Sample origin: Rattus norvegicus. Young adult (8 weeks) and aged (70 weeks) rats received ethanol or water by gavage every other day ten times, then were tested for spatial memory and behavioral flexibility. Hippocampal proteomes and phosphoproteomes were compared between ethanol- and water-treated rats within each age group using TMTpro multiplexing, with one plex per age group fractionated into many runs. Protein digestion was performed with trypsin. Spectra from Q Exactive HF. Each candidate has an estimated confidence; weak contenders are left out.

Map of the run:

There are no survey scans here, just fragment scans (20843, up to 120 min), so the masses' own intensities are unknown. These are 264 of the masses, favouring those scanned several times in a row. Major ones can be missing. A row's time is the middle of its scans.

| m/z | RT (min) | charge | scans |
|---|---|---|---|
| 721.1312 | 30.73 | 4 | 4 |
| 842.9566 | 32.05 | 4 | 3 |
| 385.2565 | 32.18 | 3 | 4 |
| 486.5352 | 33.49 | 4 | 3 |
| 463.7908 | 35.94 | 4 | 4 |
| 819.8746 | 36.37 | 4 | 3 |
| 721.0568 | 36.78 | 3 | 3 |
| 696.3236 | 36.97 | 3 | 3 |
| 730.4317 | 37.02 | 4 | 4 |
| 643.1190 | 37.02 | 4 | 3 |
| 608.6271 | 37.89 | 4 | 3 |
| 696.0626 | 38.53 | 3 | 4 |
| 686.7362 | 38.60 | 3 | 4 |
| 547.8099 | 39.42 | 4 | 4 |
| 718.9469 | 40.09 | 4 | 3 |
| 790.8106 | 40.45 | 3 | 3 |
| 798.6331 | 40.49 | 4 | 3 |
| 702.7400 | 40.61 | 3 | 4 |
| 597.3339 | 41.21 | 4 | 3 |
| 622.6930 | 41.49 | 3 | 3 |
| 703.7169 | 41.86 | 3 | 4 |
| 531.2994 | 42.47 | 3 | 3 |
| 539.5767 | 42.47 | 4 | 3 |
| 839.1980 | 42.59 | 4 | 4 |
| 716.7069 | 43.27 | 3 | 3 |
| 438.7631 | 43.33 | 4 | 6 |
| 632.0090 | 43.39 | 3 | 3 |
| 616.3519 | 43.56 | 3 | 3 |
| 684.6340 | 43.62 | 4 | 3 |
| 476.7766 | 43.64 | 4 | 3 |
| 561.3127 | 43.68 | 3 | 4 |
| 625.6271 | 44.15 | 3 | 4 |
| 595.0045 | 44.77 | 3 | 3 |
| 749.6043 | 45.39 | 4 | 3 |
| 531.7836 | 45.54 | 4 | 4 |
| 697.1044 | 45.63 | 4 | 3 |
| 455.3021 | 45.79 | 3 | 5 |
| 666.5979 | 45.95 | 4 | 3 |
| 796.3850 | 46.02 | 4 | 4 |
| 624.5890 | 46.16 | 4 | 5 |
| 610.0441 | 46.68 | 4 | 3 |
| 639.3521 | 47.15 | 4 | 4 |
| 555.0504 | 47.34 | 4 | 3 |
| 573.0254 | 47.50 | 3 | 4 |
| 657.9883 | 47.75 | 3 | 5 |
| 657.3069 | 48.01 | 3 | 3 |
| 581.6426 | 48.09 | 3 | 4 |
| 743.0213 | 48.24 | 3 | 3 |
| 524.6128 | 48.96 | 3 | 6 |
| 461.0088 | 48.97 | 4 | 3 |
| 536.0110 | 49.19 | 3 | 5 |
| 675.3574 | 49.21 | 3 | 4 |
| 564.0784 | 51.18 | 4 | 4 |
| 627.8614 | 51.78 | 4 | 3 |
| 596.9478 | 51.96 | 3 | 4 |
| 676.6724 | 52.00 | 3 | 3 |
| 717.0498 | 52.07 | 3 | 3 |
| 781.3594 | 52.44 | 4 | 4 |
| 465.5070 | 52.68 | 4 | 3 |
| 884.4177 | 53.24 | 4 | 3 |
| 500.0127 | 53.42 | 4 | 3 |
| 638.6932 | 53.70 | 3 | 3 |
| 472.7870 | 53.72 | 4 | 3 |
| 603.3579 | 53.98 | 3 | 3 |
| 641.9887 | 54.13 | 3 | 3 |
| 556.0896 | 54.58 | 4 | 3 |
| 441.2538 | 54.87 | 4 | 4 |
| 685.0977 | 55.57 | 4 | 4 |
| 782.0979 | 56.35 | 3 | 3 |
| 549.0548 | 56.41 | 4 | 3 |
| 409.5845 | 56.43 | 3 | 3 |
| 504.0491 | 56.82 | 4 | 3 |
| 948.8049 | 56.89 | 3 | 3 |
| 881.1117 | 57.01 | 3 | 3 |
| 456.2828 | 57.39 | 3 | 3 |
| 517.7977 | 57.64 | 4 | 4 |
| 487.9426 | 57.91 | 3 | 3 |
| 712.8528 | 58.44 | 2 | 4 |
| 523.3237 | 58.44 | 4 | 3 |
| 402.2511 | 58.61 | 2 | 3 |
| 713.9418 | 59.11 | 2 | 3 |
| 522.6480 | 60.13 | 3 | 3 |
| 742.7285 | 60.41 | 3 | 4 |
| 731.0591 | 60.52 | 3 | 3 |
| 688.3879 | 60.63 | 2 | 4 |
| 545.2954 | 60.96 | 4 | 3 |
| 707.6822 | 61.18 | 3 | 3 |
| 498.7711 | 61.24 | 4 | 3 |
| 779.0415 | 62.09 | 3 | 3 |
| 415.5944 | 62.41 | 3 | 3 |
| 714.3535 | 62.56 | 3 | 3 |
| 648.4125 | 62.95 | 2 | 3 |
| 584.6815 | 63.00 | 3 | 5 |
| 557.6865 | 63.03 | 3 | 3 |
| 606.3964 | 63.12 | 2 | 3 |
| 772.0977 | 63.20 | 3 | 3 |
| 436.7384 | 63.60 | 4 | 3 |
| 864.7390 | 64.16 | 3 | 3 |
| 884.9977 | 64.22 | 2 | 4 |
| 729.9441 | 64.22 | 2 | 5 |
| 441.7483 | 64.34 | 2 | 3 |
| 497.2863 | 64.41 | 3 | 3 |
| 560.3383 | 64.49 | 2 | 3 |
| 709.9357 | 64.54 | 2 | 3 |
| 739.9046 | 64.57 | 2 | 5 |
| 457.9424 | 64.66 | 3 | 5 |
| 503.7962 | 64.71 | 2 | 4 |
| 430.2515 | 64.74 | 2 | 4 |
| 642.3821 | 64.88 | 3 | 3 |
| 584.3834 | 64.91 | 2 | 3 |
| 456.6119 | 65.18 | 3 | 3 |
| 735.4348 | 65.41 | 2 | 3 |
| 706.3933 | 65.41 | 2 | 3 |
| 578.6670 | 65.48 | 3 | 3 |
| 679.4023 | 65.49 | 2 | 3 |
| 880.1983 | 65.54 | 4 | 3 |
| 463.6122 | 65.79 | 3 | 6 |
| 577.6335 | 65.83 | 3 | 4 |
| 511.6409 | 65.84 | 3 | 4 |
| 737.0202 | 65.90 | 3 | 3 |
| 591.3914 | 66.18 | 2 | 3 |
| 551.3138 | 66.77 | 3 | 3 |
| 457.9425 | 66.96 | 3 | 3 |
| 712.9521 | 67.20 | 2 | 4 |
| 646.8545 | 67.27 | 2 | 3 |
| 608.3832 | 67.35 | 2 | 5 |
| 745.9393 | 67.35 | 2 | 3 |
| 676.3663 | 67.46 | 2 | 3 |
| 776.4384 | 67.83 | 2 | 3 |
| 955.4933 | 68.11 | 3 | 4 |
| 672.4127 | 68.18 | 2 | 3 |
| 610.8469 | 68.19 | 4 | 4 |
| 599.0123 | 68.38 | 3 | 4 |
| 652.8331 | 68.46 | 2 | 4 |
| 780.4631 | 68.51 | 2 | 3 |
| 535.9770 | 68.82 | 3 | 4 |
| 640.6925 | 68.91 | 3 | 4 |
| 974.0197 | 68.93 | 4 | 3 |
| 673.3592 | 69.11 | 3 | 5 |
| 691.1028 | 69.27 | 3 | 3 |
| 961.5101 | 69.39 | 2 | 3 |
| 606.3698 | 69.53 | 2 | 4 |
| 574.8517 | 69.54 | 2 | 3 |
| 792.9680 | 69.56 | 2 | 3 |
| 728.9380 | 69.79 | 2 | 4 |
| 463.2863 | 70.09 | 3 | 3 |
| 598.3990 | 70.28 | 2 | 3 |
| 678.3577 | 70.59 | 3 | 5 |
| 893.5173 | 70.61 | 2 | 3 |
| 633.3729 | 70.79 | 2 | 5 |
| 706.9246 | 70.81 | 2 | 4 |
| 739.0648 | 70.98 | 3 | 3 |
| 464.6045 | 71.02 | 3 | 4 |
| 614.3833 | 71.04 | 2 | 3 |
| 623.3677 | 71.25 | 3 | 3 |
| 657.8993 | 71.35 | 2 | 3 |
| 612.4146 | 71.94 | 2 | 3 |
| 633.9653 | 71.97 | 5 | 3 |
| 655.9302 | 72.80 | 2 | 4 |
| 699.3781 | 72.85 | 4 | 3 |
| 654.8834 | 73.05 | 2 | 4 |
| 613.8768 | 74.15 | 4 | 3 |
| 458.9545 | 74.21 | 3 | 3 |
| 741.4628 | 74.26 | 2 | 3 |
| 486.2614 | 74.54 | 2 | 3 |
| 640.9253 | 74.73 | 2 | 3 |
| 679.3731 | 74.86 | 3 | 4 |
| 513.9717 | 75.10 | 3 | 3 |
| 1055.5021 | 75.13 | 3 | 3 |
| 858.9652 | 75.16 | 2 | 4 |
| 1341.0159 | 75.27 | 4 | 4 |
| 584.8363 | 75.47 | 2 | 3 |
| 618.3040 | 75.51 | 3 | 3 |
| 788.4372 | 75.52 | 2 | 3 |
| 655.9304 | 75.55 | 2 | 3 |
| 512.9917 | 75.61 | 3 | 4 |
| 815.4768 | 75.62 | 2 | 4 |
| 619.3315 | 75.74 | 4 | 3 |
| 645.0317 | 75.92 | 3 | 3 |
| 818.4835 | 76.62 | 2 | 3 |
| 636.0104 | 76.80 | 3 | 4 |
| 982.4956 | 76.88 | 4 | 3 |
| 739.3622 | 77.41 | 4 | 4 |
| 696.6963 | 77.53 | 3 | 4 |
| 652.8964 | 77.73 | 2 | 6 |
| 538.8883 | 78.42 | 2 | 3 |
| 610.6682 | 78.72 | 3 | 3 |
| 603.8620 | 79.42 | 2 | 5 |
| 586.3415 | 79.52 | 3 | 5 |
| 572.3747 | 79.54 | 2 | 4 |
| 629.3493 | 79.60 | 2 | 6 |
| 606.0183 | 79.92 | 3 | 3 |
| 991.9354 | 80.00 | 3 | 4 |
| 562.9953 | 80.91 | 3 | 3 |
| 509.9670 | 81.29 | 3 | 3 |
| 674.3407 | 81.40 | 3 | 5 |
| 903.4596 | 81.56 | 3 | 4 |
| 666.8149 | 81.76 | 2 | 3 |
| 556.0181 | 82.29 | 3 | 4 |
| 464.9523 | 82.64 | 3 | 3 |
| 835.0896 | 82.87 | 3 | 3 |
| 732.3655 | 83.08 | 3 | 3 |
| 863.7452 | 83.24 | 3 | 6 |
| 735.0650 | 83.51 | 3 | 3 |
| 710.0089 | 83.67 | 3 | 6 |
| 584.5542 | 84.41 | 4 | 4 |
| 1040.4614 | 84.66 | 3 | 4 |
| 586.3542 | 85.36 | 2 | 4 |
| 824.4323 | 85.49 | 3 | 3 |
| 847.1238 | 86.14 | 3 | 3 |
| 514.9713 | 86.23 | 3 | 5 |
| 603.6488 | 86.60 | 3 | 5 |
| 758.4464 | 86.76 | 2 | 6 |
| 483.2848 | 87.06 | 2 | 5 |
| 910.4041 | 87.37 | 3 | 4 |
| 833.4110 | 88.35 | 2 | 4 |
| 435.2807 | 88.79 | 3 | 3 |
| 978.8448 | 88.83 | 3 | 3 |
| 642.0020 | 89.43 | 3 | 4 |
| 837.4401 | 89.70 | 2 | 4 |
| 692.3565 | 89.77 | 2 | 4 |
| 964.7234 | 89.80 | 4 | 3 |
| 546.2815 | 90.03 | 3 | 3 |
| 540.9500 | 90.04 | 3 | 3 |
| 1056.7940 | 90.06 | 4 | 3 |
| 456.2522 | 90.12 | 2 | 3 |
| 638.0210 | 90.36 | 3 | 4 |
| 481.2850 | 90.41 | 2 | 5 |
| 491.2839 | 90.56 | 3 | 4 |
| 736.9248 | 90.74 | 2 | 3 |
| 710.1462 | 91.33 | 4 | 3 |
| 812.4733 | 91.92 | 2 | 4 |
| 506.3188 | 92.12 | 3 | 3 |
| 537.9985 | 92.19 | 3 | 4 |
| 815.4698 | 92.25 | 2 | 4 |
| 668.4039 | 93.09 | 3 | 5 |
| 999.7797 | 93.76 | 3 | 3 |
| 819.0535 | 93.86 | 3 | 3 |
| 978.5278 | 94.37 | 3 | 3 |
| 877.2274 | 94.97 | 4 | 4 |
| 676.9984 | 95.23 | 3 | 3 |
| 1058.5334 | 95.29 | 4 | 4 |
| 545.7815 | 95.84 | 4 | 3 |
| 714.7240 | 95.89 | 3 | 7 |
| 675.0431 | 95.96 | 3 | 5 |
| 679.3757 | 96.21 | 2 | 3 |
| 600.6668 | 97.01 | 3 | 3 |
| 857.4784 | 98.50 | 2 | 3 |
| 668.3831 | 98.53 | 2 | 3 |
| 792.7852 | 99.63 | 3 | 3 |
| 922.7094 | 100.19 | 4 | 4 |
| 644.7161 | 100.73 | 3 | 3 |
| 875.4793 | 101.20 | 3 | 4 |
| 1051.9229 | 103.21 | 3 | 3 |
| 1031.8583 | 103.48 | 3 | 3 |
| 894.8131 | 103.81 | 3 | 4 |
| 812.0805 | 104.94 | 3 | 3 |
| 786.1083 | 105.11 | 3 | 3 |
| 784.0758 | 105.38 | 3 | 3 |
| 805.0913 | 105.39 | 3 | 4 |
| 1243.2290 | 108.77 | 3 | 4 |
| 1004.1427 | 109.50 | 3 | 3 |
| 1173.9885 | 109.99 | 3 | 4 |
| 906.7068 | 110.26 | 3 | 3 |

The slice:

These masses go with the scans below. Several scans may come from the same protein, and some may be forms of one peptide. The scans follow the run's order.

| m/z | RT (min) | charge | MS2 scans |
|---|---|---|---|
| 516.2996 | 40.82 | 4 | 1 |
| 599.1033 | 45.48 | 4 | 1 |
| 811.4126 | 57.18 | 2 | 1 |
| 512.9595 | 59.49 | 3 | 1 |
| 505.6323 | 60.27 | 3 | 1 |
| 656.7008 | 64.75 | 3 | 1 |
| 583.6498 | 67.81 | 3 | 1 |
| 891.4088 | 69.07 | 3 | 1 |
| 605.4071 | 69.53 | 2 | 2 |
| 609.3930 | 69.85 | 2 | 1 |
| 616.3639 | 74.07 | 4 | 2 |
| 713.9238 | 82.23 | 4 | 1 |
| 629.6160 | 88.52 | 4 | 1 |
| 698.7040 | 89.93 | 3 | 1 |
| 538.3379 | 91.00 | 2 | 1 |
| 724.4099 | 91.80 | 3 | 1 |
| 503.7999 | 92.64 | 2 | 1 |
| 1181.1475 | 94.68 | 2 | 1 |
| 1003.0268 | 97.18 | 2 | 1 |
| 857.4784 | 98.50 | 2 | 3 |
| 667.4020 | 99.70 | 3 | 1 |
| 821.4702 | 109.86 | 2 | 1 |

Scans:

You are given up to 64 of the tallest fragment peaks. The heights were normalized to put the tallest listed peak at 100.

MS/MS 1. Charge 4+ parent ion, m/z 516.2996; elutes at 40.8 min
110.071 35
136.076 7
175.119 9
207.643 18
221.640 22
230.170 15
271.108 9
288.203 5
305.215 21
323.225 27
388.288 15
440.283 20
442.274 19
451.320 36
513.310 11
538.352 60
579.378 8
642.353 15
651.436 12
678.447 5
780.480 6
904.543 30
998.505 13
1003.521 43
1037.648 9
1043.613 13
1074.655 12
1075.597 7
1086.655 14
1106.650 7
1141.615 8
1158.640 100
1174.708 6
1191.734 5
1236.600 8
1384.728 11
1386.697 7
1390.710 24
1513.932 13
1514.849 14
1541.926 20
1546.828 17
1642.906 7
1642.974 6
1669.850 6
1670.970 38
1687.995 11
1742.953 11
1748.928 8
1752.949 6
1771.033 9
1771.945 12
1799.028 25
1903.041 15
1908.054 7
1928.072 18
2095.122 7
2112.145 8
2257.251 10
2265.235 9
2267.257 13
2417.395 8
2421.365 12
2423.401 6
Top hit: unassigned

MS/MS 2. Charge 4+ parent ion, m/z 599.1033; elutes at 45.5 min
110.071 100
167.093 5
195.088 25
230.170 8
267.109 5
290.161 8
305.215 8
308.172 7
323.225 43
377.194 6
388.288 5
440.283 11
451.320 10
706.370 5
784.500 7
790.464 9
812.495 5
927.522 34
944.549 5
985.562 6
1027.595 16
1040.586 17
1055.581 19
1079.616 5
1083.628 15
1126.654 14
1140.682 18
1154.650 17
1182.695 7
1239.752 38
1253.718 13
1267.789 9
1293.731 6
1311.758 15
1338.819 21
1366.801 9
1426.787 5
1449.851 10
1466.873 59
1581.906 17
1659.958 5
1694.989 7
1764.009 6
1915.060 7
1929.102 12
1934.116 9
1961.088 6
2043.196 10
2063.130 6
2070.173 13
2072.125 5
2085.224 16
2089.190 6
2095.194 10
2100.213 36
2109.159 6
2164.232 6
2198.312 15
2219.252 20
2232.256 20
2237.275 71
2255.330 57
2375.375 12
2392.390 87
Top hit: [TMTpro]-HGLSLDQVVLHRPGEK[TMTpro]
Match probability: 0.99
Source protein: Regulator of G-protein signaling 14 (Rgs14, O08773)
Identified fragments:
110.07 immonium H
1466.87 y10
1239.75 y8
927.52 b6
1338.82 y9
1055.58 b7
1140.68 y7
1154.65 b8
1581.91 y11
1027.60 y6
1126.65 a8
1253.72 b9
1449.85 y10-NH3
451.32 y1
1366.80 b10
1934.12 y15-H2O
305.22 intact tag
1694.99 y12
784.50 a5
1764.01 y13-H2O
1659.96 b12
812.50 b5

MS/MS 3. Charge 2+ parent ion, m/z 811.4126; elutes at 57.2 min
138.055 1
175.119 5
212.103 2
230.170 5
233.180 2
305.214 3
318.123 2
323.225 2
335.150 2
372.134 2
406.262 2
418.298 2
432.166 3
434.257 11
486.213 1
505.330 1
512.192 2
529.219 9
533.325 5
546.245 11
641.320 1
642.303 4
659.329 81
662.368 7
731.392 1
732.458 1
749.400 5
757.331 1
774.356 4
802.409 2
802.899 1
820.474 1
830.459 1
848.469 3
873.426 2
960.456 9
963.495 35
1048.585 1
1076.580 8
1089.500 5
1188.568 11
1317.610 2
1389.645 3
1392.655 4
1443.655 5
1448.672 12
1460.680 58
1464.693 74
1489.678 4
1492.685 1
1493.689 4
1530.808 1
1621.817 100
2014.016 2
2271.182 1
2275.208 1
Top hit: [TMTpro]-EVESVDLPNC[Carbamidomethyl]R
Match probability: 0.99
Source protein: Serum paraoxonase/arylesterase 2 (Pon2, Q6AXM8)
Identified fragments:
1621.82 precursor
659.33 y5
963.50 b6
1188.57 y10
434.26 b1
546.25 y4
529.22 y4-NH3
960.46 y8
1076.58 b7
662.37 b3
1089.50 y9
175.12 y1
749.40 b4
533.33 b2
642.30 y5-NH3
774.36 y6
305.21 intact tag
432.17 y3-NH3
848.47 b5
318.12 y2-NH3
802.41 precursor-H2O²⁺
406.26 a1
335.15 y2
372.13 internal PNC[Carbamidomethyl]
873.43 y7
212.10 internal PN
505.33 a2
802.90 precursor-NH3²⁺
830.46 b5-H2O
757.33 y6-NH3
731.39 b4-H2O
820.47 a5
1048.59 a7

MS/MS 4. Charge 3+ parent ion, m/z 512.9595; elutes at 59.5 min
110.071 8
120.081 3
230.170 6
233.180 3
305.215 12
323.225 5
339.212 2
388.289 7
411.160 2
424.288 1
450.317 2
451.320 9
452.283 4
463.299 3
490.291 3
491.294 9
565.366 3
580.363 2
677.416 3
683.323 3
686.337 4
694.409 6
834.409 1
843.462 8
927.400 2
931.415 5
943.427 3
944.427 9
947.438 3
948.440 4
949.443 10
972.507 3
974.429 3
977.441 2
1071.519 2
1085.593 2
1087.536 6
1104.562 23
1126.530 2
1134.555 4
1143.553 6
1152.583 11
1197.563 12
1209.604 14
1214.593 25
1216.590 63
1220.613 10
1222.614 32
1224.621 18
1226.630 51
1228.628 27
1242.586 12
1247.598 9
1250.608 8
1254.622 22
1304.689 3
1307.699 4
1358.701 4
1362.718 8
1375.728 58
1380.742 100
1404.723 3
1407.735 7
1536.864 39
Top hit: unidentified

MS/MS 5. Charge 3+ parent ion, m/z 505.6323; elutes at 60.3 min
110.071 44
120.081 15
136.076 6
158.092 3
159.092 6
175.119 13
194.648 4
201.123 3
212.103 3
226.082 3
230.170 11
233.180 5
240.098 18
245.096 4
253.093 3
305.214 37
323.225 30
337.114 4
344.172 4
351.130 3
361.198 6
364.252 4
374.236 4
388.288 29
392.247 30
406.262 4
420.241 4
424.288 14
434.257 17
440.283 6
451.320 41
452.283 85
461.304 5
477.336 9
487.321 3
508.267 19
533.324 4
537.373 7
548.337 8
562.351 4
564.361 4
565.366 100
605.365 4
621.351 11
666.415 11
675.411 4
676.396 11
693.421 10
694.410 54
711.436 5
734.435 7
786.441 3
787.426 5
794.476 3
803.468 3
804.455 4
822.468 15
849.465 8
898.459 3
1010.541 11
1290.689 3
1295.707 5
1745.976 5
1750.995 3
Top hit: [TMTpro]-FLEQQNK[TMTpro]
Match probability: 0.98
Source protein: Glial fibrillary acidic protein (Gfap, P47819) (or a close relative)
Identified fragments:
565.37 b2
452.28 b1
694.41 b3
451.32 y1
305.21 intact tag
120.08 immonium F
822.47 b4
424.29 a1
676.40 b3-H2O
666.42 a3
693.42 y3
548.34 y2-NH3
537.37 a2
804.46 b4-H2O
675.41 y3-H2O
794.48 a4
803.47 y4-H2O

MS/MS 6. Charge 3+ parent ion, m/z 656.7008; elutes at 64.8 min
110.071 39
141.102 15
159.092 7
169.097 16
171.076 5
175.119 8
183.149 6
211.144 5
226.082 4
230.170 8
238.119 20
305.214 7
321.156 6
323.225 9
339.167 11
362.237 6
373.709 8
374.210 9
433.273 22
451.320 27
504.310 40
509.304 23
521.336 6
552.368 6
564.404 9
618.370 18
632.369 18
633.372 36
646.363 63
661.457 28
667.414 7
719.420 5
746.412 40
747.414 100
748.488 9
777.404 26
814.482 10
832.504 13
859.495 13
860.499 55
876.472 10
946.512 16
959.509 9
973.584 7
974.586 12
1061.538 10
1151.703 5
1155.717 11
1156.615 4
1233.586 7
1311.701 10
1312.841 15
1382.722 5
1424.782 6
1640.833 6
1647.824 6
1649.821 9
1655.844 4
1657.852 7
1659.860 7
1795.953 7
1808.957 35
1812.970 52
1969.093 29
Top hit: [TMTpro]-GFHMVTNESPLK[TMTpro]
Match probability: 0.99
Source protein: Ubiquitin-protein ligase E3A (Ube3a, A0ABK0L068)
Identified fragments:
646.36 b3
860.50 y5-NH3
110.07 immonium H
661.46 y3
451.32 y1
777.40 b4
509.30 b2
618.37 a3
876.47 b5
748.49 y4
959.51 b6-H2O
564.40 y2
305.21 intact tag
362.24 b1

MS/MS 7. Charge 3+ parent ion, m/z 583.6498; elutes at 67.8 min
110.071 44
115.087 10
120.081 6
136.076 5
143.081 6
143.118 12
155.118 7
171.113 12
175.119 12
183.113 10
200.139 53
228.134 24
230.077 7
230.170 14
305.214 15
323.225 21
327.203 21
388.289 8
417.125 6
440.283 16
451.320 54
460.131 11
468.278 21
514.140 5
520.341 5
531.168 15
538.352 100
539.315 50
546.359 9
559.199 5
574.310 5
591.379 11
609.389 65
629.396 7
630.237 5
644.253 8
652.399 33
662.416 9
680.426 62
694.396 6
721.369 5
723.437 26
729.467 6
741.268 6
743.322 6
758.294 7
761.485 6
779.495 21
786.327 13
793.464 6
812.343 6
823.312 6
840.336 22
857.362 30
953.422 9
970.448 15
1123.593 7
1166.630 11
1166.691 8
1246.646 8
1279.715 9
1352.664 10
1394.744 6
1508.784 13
Top hit: NLVNDDDAIVAASK[TMTpro]
Match probability: 0.99
Source protein: Ubiquitin-protein ligase E3A (Ube3a, A0ABK0L068)
Identified fragments:
538.35 y2
609.39 y3
680.43 y4
451.32 y1
200.14 a2
857.36 b8
228.13 b2
840.34 b8-NH3
779.50 y5
327.20 b3
970.45 b9
305.21 intact tag
786.33 b7
143.12 internal VA-CO
171.11 internal VA
591.38 y3-H2O
460.13 internal NDDD
115.09 internal AA-CO
953.42 b9-NH3
662.42 y4-H2O
230.08 internal ND
143.08 internal AA
417.13 internal DDDA
761.49 y5-H2O
520.34 y2-H2O

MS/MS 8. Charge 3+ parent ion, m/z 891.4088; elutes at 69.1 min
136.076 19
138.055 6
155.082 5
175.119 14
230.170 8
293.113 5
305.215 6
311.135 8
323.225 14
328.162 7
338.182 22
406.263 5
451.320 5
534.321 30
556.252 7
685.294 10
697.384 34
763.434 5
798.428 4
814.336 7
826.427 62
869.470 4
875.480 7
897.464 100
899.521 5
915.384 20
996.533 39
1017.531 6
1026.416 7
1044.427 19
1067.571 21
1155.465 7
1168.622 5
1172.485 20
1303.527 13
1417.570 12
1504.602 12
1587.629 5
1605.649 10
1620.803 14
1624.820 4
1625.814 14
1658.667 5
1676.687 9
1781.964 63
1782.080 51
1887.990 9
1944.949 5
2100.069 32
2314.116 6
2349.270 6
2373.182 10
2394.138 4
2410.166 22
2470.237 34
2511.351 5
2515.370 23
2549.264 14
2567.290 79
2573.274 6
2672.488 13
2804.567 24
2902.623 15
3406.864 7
Top hit: [TMTpro]-TQYEAVATSNMQETEEW[Dioxidation]YR
Match probability: 0.90
Source protein: Glial fibrillary acidic protein (Gfap, P47819)
Identified fragments:
897.46 b5
826.43 b4
996.53 b6
697.38 b3
534.32 b2
338.18 y2
1067.57 b7
1172.49 y8
915.38 y6
136.08 immonium Y
1044.43 y7
175.12 y1
1303.53 y9
1504.60 y11
1417.57 y10
685.29 y4
1605.65 y12
1676.69 y13
814.34 y5
556.25 y3
1155.47 y8-NH3
1026.42 y7-H2O
305.22 intact tag
1658.67 y13-H2O
1168.62 b8
406.26 b1
1587.63 y12-H2O
293.11 internal YE
869.47 a5
798.43 a4

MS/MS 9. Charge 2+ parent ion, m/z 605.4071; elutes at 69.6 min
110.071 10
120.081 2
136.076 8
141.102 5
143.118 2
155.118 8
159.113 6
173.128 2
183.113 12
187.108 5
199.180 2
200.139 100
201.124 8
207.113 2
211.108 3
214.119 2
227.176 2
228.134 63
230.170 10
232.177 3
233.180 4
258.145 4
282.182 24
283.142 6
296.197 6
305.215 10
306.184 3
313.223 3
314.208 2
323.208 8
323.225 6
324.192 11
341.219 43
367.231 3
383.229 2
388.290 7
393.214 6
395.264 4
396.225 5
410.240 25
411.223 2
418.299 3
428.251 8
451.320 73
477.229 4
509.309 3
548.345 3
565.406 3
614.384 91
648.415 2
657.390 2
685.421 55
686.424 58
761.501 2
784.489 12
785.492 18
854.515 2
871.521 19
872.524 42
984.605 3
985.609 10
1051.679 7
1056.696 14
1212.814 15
Top hit: unidentified

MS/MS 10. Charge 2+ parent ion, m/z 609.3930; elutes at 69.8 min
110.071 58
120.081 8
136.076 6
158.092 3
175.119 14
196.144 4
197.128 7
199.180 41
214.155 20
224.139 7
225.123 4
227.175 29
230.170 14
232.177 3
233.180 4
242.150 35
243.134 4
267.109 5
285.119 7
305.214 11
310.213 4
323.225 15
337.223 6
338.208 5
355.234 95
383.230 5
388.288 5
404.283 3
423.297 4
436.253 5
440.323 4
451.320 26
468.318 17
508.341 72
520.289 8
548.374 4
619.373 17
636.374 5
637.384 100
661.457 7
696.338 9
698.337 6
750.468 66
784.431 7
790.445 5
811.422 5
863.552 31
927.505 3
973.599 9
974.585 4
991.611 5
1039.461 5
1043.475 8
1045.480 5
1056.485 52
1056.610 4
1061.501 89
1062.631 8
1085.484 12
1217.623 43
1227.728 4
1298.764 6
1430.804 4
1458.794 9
Top hit: IIQLIEGK[TMTpro]
Match probability: 0.99
Source protein: 3'(2'),5'-bisphosphate nucleotidase 1 (Bpnt1, Q9Z1N4)
Identified fragments:
637.38 y3
355.23 b3
508.34 y2
750.47 y4
199.18 a2
242.15 internal IQ
863.55 y5
227.18 b2
451.32 y1
214.16 internal IQ-CO
468.32 b4
619.37 y3-H2O
305.21 intact tag
973.60 y6-H2O
337.22 b3-H2O
991.61 y6
338.21 b3-NH3
440.32 a4
974.59 y6-NH3
243.13 internal IE
225.12 internal IE-H2O

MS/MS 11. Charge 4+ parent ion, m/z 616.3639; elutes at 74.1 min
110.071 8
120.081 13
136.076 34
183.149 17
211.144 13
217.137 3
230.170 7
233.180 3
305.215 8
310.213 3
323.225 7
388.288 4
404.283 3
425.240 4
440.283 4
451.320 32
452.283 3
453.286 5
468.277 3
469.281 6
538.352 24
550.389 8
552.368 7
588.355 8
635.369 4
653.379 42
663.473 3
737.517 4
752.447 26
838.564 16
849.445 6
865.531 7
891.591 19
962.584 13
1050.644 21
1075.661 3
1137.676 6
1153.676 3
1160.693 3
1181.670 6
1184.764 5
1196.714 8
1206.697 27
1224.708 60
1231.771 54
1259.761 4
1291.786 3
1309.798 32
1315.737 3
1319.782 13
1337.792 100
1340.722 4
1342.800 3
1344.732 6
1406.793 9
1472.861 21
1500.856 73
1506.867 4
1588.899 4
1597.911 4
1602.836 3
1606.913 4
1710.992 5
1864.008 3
Top hit: [TMTpro]-TK[TMTpro]PDSSLYPLVDSK[TMTpro]
Match probability: 0.99
Source protein: Serine/arginine repetitive matrix 2 (Srrm2, A0A8I6A2Y2)
Identified fragments:
1337.79 b7
1500.86 b8
1224.71 b6
653.38 y3
136.08 immonium Y
451.32 y1
1309.80 a7
1206.70 b6-H2O
752.45 y4
538.35 y2
1050.64 b4
1472.86 a8
183.15 internal PL-CO
838.56 b2
1319.78 b7-H2O
211.14 internal PL
962.58 y6
305.22 intact tag
1196.71 a6
865.53 y5
1137.68 b5
1710.99 b10
635.37 y3-H2O
425.24 internal PLVD
1597.91 b9
310.21 internal PLV

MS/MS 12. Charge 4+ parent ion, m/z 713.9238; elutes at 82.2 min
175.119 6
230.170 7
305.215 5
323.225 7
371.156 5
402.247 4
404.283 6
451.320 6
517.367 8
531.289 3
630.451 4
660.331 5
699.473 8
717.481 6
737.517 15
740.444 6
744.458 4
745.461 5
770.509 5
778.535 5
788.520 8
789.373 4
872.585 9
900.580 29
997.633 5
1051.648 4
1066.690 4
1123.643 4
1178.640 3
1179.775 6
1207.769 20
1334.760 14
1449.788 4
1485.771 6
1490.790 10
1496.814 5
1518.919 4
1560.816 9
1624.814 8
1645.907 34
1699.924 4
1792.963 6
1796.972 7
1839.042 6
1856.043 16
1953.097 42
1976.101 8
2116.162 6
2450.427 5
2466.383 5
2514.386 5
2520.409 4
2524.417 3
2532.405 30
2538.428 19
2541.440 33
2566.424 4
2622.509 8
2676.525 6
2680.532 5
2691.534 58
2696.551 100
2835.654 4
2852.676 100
Top hit: [TMTpro]-K[TMTpro]YPPLPVDK[TMTpro]LEEEINR
Match probability: 0.99
Source protein: Receptor-type tyrosine-protein phosphatase alpha (Ptpra, Q03348)
Identified fragments:
2852.68 precursor
1953.10 y14
1645.91 y11
900.58 b2
1207.77 b5
1856.04 y13
737.52 b1
1334.76 y8
872.59 a2
1179.78 a5
2116.16 y15
175.12 y1
660.33 y5
997.63 b3
305.22 intact tag
1518.92 b8
402.25 y3
1449.79 y9
744.46 internal PVDK[TMTpro]
789.37 y6
531.29 y4

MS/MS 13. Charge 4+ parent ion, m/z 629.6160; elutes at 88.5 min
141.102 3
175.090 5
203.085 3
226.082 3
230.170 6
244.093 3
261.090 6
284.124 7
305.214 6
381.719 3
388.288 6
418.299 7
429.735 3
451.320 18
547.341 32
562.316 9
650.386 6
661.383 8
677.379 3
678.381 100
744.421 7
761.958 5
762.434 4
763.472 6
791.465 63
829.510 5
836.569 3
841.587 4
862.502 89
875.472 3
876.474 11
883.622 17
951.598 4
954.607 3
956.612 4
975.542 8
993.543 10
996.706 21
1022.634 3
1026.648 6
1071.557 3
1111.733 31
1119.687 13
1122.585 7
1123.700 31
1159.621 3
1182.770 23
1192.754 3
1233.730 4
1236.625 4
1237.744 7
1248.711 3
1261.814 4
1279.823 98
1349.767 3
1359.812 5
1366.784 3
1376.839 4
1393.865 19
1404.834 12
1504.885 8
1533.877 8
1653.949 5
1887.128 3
Top hit: [TMTpro]-LEMIAMENPADLK[TMTpro]K[TMTpro]
Match probability: 0.99
Source protein: Ubiquitin-protein ligase E3A (Ube3a, A0ABK0L068)
Identified fragments:
678.38 b3
1279.82 y6
862.50 b5
791.47 b4
547.34 b2
1111.73 y4
1182.77 y5
996.71 y3
1393.87 y7
451.32 y1
883.62 y2
993.54 b6
1504.89 y8-H2O
1122.59 b7
284.12 internal PAD
418.30 b1
305.21 intact tag
261.09 internal EM
650.39 a3
763.47 a4
761.96 y8²⁺
1653.95 y9
829.51 internal PADLK[TMTpro]
175.09 internal AM-CO
1376.84 y7-NH3
1236.63 b8
1261.81 y6-H2O
203.09 internal AM
226.08 internal EN-H2O
244.09 internal EN

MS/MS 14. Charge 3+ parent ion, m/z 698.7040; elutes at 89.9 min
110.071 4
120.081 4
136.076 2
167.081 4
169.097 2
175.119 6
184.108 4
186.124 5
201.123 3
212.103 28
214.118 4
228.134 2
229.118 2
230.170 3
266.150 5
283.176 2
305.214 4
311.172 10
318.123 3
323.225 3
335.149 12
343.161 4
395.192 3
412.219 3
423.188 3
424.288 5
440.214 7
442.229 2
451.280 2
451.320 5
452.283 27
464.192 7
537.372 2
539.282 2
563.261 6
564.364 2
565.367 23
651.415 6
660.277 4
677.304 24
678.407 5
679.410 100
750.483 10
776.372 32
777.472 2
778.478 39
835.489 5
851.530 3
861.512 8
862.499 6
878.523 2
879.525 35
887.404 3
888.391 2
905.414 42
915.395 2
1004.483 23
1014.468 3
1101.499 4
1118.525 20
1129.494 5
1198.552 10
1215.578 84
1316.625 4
Top hit: [TMTpro]-FLNVTPNVEVNVEC[Carbamidomethyl]R
Match probability: 0.99
Source protein: Sodium/potassium-transporting ATPase subunit beta-2 (Atp1b2, P13638)
Identified fragments:
679.41 b3
1215.58 y10
905.41 y7
778.48 b4
879.53 b5
776.37 y6
212.10 internal PN
452.28 b1
677.30 y5
1004.48 y8
565.37 b2
1118.53 y9
335.15 y2
311.17 internal PNV
1198.55 y10-NH3
750.48 a4
861.51 b5-H2O
440.21 internal PNVE
464.19 y3
175.12 y1
563.26 y4
651.42 a3
862.50 b5-NH3
424.29 a1
186.12 internal NV-CO
184.11 internal PN-CO
660.28 y5-NH3
1101.50 y9-NH3
214.12 internal NV
305.21 intact tag
120.08 immonium F
343.16 internal NVE
1316.63 y11
887.40 y7-H2O
201.12 internal VT
318.12 y2-NH3
851.53 a5
412.22 internal NVTP
539.28 internal PNVEV
228.13 internal LN
442.23 internal NVEV
229.12 internal VE
537.37 a2
888.39 y7-NH3

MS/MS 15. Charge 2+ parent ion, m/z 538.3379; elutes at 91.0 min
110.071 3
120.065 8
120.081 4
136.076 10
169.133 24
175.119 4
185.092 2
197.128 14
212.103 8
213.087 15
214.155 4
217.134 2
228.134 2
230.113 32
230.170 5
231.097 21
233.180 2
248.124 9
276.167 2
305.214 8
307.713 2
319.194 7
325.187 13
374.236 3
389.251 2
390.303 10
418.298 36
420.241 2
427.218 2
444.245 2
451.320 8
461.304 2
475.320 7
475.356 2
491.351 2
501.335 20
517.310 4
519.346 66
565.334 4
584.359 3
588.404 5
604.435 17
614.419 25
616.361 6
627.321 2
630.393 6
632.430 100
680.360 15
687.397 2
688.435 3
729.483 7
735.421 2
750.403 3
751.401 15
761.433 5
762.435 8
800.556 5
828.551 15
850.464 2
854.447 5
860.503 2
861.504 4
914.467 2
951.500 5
Top hit: [TMTpro]-ITIPVQT
Match probability: 0.99
Source protein: Glial fibrillary acidic protein (Gfap, P47819)
Identified fragments:
632.43 b3
519.35 b2
418.30 b1
230.11 y2-H2O
614.42 b3-H2O
169.13 internal PV-CO
231.10 y2-NH3
501.34 b2-H2O
604.44 a3
828.55 b5
197.13 internal PV
325.19 internal PVQ
390.30 a1
248.12 y2
120.07 y1
305.21 intact tag
729.48 b4
800.56 a5
228.13 internal VQ
444.25 y4
491.35 a2
427.22 y4-NH3

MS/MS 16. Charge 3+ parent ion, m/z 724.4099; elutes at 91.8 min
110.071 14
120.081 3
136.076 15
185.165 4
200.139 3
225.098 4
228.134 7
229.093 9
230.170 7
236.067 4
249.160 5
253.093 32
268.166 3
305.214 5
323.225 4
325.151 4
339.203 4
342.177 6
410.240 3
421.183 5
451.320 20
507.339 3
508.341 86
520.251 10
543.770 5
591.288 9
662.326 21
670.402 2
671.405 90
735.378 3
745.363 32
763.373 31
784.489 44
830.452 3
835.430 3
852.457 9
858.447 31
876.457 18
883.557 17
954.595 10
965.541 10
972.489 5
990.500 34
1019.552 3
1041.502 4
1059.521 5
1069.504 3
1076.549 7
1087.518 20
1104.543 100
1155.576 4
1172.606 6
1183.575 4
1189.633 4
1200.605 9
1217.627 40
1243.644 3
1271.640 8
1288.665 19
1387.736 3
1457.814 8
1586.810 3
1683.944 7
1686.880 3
Top hit: DHPAVAATLNNLAVLYGK[TMTpro]
Match probability: 0.99
Source protein: Kinesin light chain 1 (Klc1, P37285) (or a close relative)
Identified fragments:
1104.54 b11
671.41 y3
508.34 y2
784.49 y4
1217.63 b12
990.50 b10
253.09 b2
745.36 b8-H2O
858.45 b9-H2O
763.37 b8
662.33 b7
1087.52 b11-NH3
451.32 y1
1288.67 b13
876.46 b9
883.56 y5
136.08 immonium Y
110.07 immonium H
954.60 y6
520.25 b5
591.29 b6
229.09 internal NN
1200.61 b12-NH3
1271.64 b13-NH3
228.13 internal LN
1076.55 a11
342.18 internal LNN
305.21 intact tag
421.18 b4
972.49 b10-H2O
543.77 b11-H2O²⁺
1189.63 a12
339.20 internal PAVA
225.10 a2
1387.74 b14
200.14 internal LN-CO
268.17 internal PAV
410.24 internal PAVAA
735.38 a8

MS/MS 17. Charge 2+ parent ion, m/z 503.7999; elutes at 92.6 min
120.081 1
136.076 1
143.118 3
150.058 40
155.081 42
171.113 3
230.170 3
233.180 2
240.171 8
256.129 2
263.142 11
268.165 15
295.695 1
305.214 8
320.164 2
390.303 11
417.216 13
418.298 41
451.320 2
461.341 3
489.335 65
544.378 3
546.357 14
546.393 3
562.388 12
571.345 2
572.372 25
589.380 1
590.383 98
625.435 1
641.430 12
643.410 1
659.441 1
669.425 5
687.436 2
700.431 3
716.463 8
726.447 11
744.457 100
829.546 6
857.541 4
Top hit: [TMTpro]-LATPGLM
Match probability: 0.99
Source protein: Sodium/potassium-transporting ATPase subunit beta-2 (Atp1b2, P13638)
Identified fragments:
744.46 b5
590.38 b3
489.34 b2
155.08 internal PG
418.30 b1
150.06 y1
572.37 b3-H2O
268.17 internal PGL
417.22 y4
562.39 a3
263.14 y2
390.30 a1
726.45 b5-H2O
305.21 intact tag
716.46 a5
829.55 a6
669.43 b4-H2O
857.54 b6
461.34 a2
143.12 internal GL-CO
171.11 internal GL
256.13 internal TPG
687.44 b4
320.16 y3
659.44 a4

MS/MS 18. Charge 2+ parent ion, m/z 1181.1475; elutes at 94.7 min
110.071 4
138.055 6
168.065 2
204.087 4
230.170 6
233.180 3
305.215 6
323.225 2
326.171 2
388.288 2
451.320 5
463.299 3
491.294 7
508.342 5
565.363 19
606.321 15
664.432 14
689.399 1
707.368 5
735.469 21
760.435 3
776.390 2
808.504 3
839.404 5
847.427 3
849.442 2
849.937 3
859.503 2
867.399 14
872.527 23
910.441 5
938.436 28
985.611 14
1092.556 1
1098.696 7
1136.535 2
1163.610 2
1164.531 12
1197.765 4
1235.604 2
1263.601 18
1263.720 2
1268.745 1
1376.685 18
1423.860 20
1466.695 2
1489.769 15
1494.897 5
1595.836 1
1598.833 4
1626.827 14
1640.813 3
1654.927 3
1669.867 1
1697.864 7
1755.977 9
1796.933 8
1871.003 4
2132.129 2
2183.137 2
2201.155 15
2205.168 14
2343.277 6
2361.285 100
Top hit: [TMTpro]-WDTC[Carbamidomethyl]APEVILHAVGGK[TMTpro]
Match probability: 0.99
Source protein: 3'(2'),5'-bisphosphate nucleotidase 1 (Bpnt1, Q9Z1N4)
Identified fragments:
2361.29 precursor
938.44 b5
872.53 y6
735.47 y5
1423.86 y11
565.36 y3
1376.69 b9
1263.60 b8
606.32 b2
1489.77 b10
985.61 y7
867.40 b4
664.43 y4
1626.83 b11
1164.53 b7
1755.98 y14
1796.93 b13
1697.86 b12
1098.70 y8
491.29 b1
305.22 intact tag
910.44 a5
451.32 y1
1494.90 y12
707.37 b3
508.34 y2
839.40 a4
110.07 immonium H
1871.00 y15
1598.83 a11
1197.77 y9
463.30 a1
849.94 b12²⁺ isotope
1654.93 y13
1235.60 a8
1136.54 a7
849.44 b12²⁺
326.17 internal PEV
689.40 internal PEVILH
1669.87 a12

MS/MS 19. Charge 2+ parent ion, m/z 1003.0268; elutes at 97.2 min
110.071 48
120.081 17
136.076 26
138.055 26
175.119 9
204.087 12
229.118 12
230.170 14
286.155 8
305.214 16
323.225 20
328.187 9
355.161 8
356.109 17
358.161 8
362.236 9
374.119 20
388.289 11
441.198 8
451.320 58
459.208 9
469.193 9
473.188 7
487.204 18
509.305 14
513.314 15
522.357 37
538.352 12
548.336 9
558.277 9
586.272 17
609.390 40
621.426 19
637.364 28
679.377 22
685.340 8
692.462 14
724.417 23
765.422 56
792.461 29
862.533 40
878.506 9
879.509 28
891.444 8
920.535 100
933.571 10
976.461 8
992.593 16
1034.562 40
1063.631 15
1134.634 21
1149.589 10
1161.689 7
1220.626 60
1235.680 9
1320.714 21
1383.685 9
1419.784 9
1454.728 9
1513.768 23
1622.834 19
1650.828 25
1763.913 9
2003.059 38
Top hit: EEDLVVWVDPVDGTK[TMTpro]
Match probability: 0.99
Source protein: 3'(2'),5'-bisphosphate nucleotidase 1 (Bpnt1, Q9Z1N4)
Identified fragments:
920.54 y6
451.32 y1
609.39 y3
724.42 y4
1134.63 y8
1320.71 y9
374.12 b3
487.20 b4
356.11 b3-H2O
586.27 b5
305.21 intact tag
469.19 b4-H2O
1419.78 y10
328.19 internal DLV
459.21 a4
558.28 a5
358.16 internal EDL
685.34 b6

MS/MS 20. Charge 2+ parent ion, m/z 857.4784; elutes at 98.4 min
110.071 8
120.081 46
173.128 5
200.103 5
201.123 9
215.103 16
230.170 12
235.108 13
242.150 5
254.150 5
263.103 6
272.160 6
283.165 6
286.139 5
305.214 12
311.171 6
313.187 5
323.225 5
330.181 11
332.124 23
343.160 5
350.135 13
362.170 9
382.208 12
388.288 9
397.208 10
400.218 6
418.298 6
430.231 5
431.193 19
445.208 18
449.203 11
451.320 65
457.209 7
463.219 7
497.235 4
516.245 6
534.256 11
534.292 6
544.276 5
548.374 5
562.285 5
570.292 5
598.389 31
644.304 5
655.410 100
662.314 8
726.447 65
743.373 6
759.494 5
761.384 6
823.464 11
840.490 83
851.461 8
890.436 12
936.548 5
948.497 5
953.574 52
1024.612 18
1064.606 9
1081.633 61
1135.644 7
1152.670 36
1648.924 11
Top hit: VDFSLAGALNAGFK[TMTpro]
Match probability: 0.99
Source protein: Glial fibrillary acidic protein (Gfap, P47819)
Identified fragments:
655.41 y3
840.49 y5
451.32 y1
726.45 y4
1081.63 y8
953.57 y6
120.08 immonium F
1152.67 y9
598.39 y2
332.12 internal DFS-H2O
431.19 b4-H2O
1024.61 y7
215.10 b2
235.11 internal FS
350.14 internal DFS
305.21 intact tag
823.46 y5-NH3
449.20 b4
362.17 b3
1064.61 y8-NH3
201.12 internal SL
463.22 internal DFSL
1135.64 y9-NH3
272.16 internal SLA
761.38 b8
743.37 b8-H2O
263.10 internal DF
534.29 a5
173.13 internal SL-CO
562.29 b5
544.28 b5-H2O
936.55 y6-NH3
313.19 internal LAGA
200.10 internal AGA
254.15 internal SLA-H2O
242.15 internal LAG

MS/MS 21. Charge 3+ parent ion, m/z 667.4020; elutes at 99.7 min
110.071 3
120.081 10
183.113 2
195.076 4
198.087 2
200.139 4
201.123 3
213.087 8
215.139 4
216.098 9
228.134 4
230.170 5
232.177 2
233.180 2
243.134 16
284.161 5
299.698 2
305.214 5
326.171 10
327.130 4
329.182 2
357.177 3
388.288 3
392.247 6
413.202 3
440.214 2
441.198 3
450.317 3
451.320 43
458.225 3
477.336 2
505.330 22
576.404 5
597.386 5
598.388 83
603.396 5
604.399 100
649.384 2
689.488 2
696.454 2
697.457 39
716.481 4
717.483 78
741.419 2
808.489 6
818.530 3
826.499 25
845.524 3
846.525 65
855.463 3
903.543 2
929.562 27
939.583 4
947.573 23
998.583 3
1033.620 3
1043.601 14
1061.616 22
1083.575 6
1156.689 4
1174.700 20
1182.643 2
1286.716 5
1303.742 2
Top hit: [TMTpro]-SLVLETNLEVFK[TMTpro]
Match probability: 0.99
Source protein: Dehydrogenase/reductase 7 (Dhrs7, D4A0T8)
Identified fragments:
604.40 b3
598.39 y2
717.48 b4
846.53 b5
451.32 y1
697.46 y3
929.56 b6-H2O
826.50 y4
947.57 b6
1061.62 b7
505.33 b2
1174.70 b8
243.13 internal LE
1043.60 b7-H2O
120.08 immonium F
216.10 internal TN
808.49 y4-H2O
392.25 b1
576.40 a3
1286.72 b9-NH3
305.21 intact tag
215.14 internal LE-CO
228.13 internal NL
939.58 y5
200.14 internal NL-CO
1156.69 b8-H2O
458.23 internal LETN
818.53 a5
357.18 internal NLE
1033.62 a7
329.18 internal TNL
1303.74 b9
477.34 a2
299.70 y2²⁺
198.09 internal TN-H2O
689.49 a4

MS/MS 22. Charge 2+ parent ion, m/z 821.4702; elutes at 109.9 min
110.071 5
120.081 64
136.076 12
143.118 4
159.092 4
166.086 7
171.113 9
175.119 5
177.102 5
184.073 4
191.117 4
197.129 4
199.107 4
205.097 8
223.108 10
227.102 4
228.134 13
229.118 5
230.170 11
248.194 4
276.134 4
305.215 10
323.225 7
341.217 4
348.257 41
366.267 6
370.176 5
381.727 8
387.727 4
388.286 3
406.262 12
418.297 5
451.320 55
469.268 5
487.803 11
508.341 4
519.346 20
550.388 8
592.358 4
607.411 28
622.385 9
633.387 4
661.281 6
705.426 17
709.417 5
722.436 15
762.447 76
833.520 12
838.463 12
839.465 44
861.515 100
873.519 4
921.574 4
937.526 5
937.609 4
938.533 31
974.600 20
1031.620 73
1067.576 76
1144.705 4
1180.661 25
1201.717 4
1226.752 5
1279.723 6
Top hit: [TMTpro]-TIWGVLGLGAFGF
Match probability: 0.99
Source protein: 3'(2'),5'-bisphosphate nucleotidase 1 (Bpnt1, Q9Z1N4)
Identified fragments:
861.52 b5
762.45 b4
1031.62 b7
120.08 immonium F
519.35 b2
974.60 b6
705.43 b3
228.13 internal GLG
406.26 b1
833.52 a5
305.22 intact tag
223.11 y2
171.11 internal LG
205.10 y2-H2O
166.09 y1
370.18 y3
276.13 internal GAF
1144.71 b8
159.09 immonium W
1201.72 b9
143.12 internal LG-CO
341.22 internal LGLG

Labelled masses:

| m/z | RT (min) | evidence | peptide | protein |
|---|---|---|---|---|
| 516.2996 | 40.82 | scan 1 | unlabelled | - |
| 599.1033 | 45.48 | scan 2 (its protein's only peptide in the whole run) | [TMTpro]-HGLSLDQVVLHRPGEK[TMTpro] | Rgs14 (rests on one peptide) |
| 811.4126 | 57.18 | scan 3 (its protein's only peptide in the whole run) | [TMTpro]-EVESVDLPNC[Carbamidomethyl]R | Pon2 (rests on one peptide) |
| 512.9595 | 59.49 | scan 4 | unlabelled | - |
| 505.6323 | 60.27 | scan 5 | [TMTpro]-FLEQQNK[TMTpro] | Gfap (or a close relative) |
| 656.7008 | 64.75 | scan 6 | [TMTpro]-GFHMVTNESPLK[TMTpro] | Ube3a |
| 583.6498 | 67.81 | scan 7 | NLVNDDDAIVAASK[TMTpro] | Ube3a |
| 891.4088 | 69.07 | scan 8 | [TMTpro]-TQYEAVATSNMQETEEW[Dioxidation]YR | Gfap |
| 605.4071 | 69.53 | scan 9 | unlabelled | - |
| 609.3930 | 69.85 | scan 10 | IIQLIEGK[TMTpro] | Bpnt1 |
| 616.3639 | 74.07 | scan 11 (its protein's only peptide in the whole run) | [TMTpro]-TK[TMTpro]PDSSLYPLVDSK[TMTpro] | Srrm2 (rests on one peptide) |
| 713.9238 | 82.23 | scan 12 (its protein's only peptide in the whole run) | [TMTpro]-K[TMTpro]YPPLPVDK[TMTpro]LEEEINR | Ptpra (rests on one peptide) |
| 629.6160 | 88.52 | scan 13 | [TMTpro]-LEMIAMENPADLK[TMTpro]K[TMTpro] | Ube3a |
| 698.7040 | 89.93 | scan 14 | [TMTpro]-FLNVTPNVEVNVEC[Carbamidomethyl]R | Atp1b2 |
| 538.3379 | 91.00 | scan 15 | [TMTpro]-ITIPVQT | Gfap |
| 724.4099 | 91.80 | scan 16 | DHPAVAATLNNLAVLYGK[TMTpro] | Klc1 (or a close relative) |
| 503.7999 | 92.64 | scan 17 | [TMTpro]-LATPGLM | Atp1b2 |
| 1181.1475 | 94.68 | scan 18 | [TMTpro]-WDTC[Carbamidomethyl]APEVILHAVGGK[TMTpro] | Bpnt1 |
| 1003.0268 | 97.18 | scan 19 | EEDLVVWVDPVDGTK[TMTpro] | Bpnt1 |
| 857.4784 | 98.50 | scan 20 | VDFSLAGALNAGFK[TMTpro] | Gfap |
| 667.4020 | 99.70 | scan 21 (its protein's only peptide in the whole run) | [TMTpro]-SLVLETNLEVFK[TMTpro] | Dhrs7 (rests on one peptide) |
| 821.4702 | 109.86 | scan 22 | [TMTpro]-TIWGVLGLGAFGF | Bpnt1 |

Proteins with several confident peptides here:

- Scans 5, 8, 15 and 20: 4 peptides of Glial fibrillary acidic protein (Gfap, P47819). These scans cover residues 48-61, 87-93, 238-256 and 375-381 of its 430 residues. 1 of the peptides could also come from a close relative.
- Scans 6, 7 and 13: 3 peptides of Ubiquitin-protein ligase E3A (Ube3a, A0ABK0L068). These scans cover residues 353-366, 533-546 and 729-740 of its 868 residues.
- Scans 10, 18, 19 and 22: 4 peptides of 3'(2'),5'-bisphosphate nucleotidase 1 (Bpnt1, Q9Z1N4). These scans cover residues 109-123, 168-180, 225-232 and 246-261 of its 308 residues.
- Scans 14 and 17: 2 peptides of Sodium/potassium-transporting ATPase subunit beta-2 (Atp1b2, P13638). These scans cover residues 77-83 and 248-262 of its 290 residues.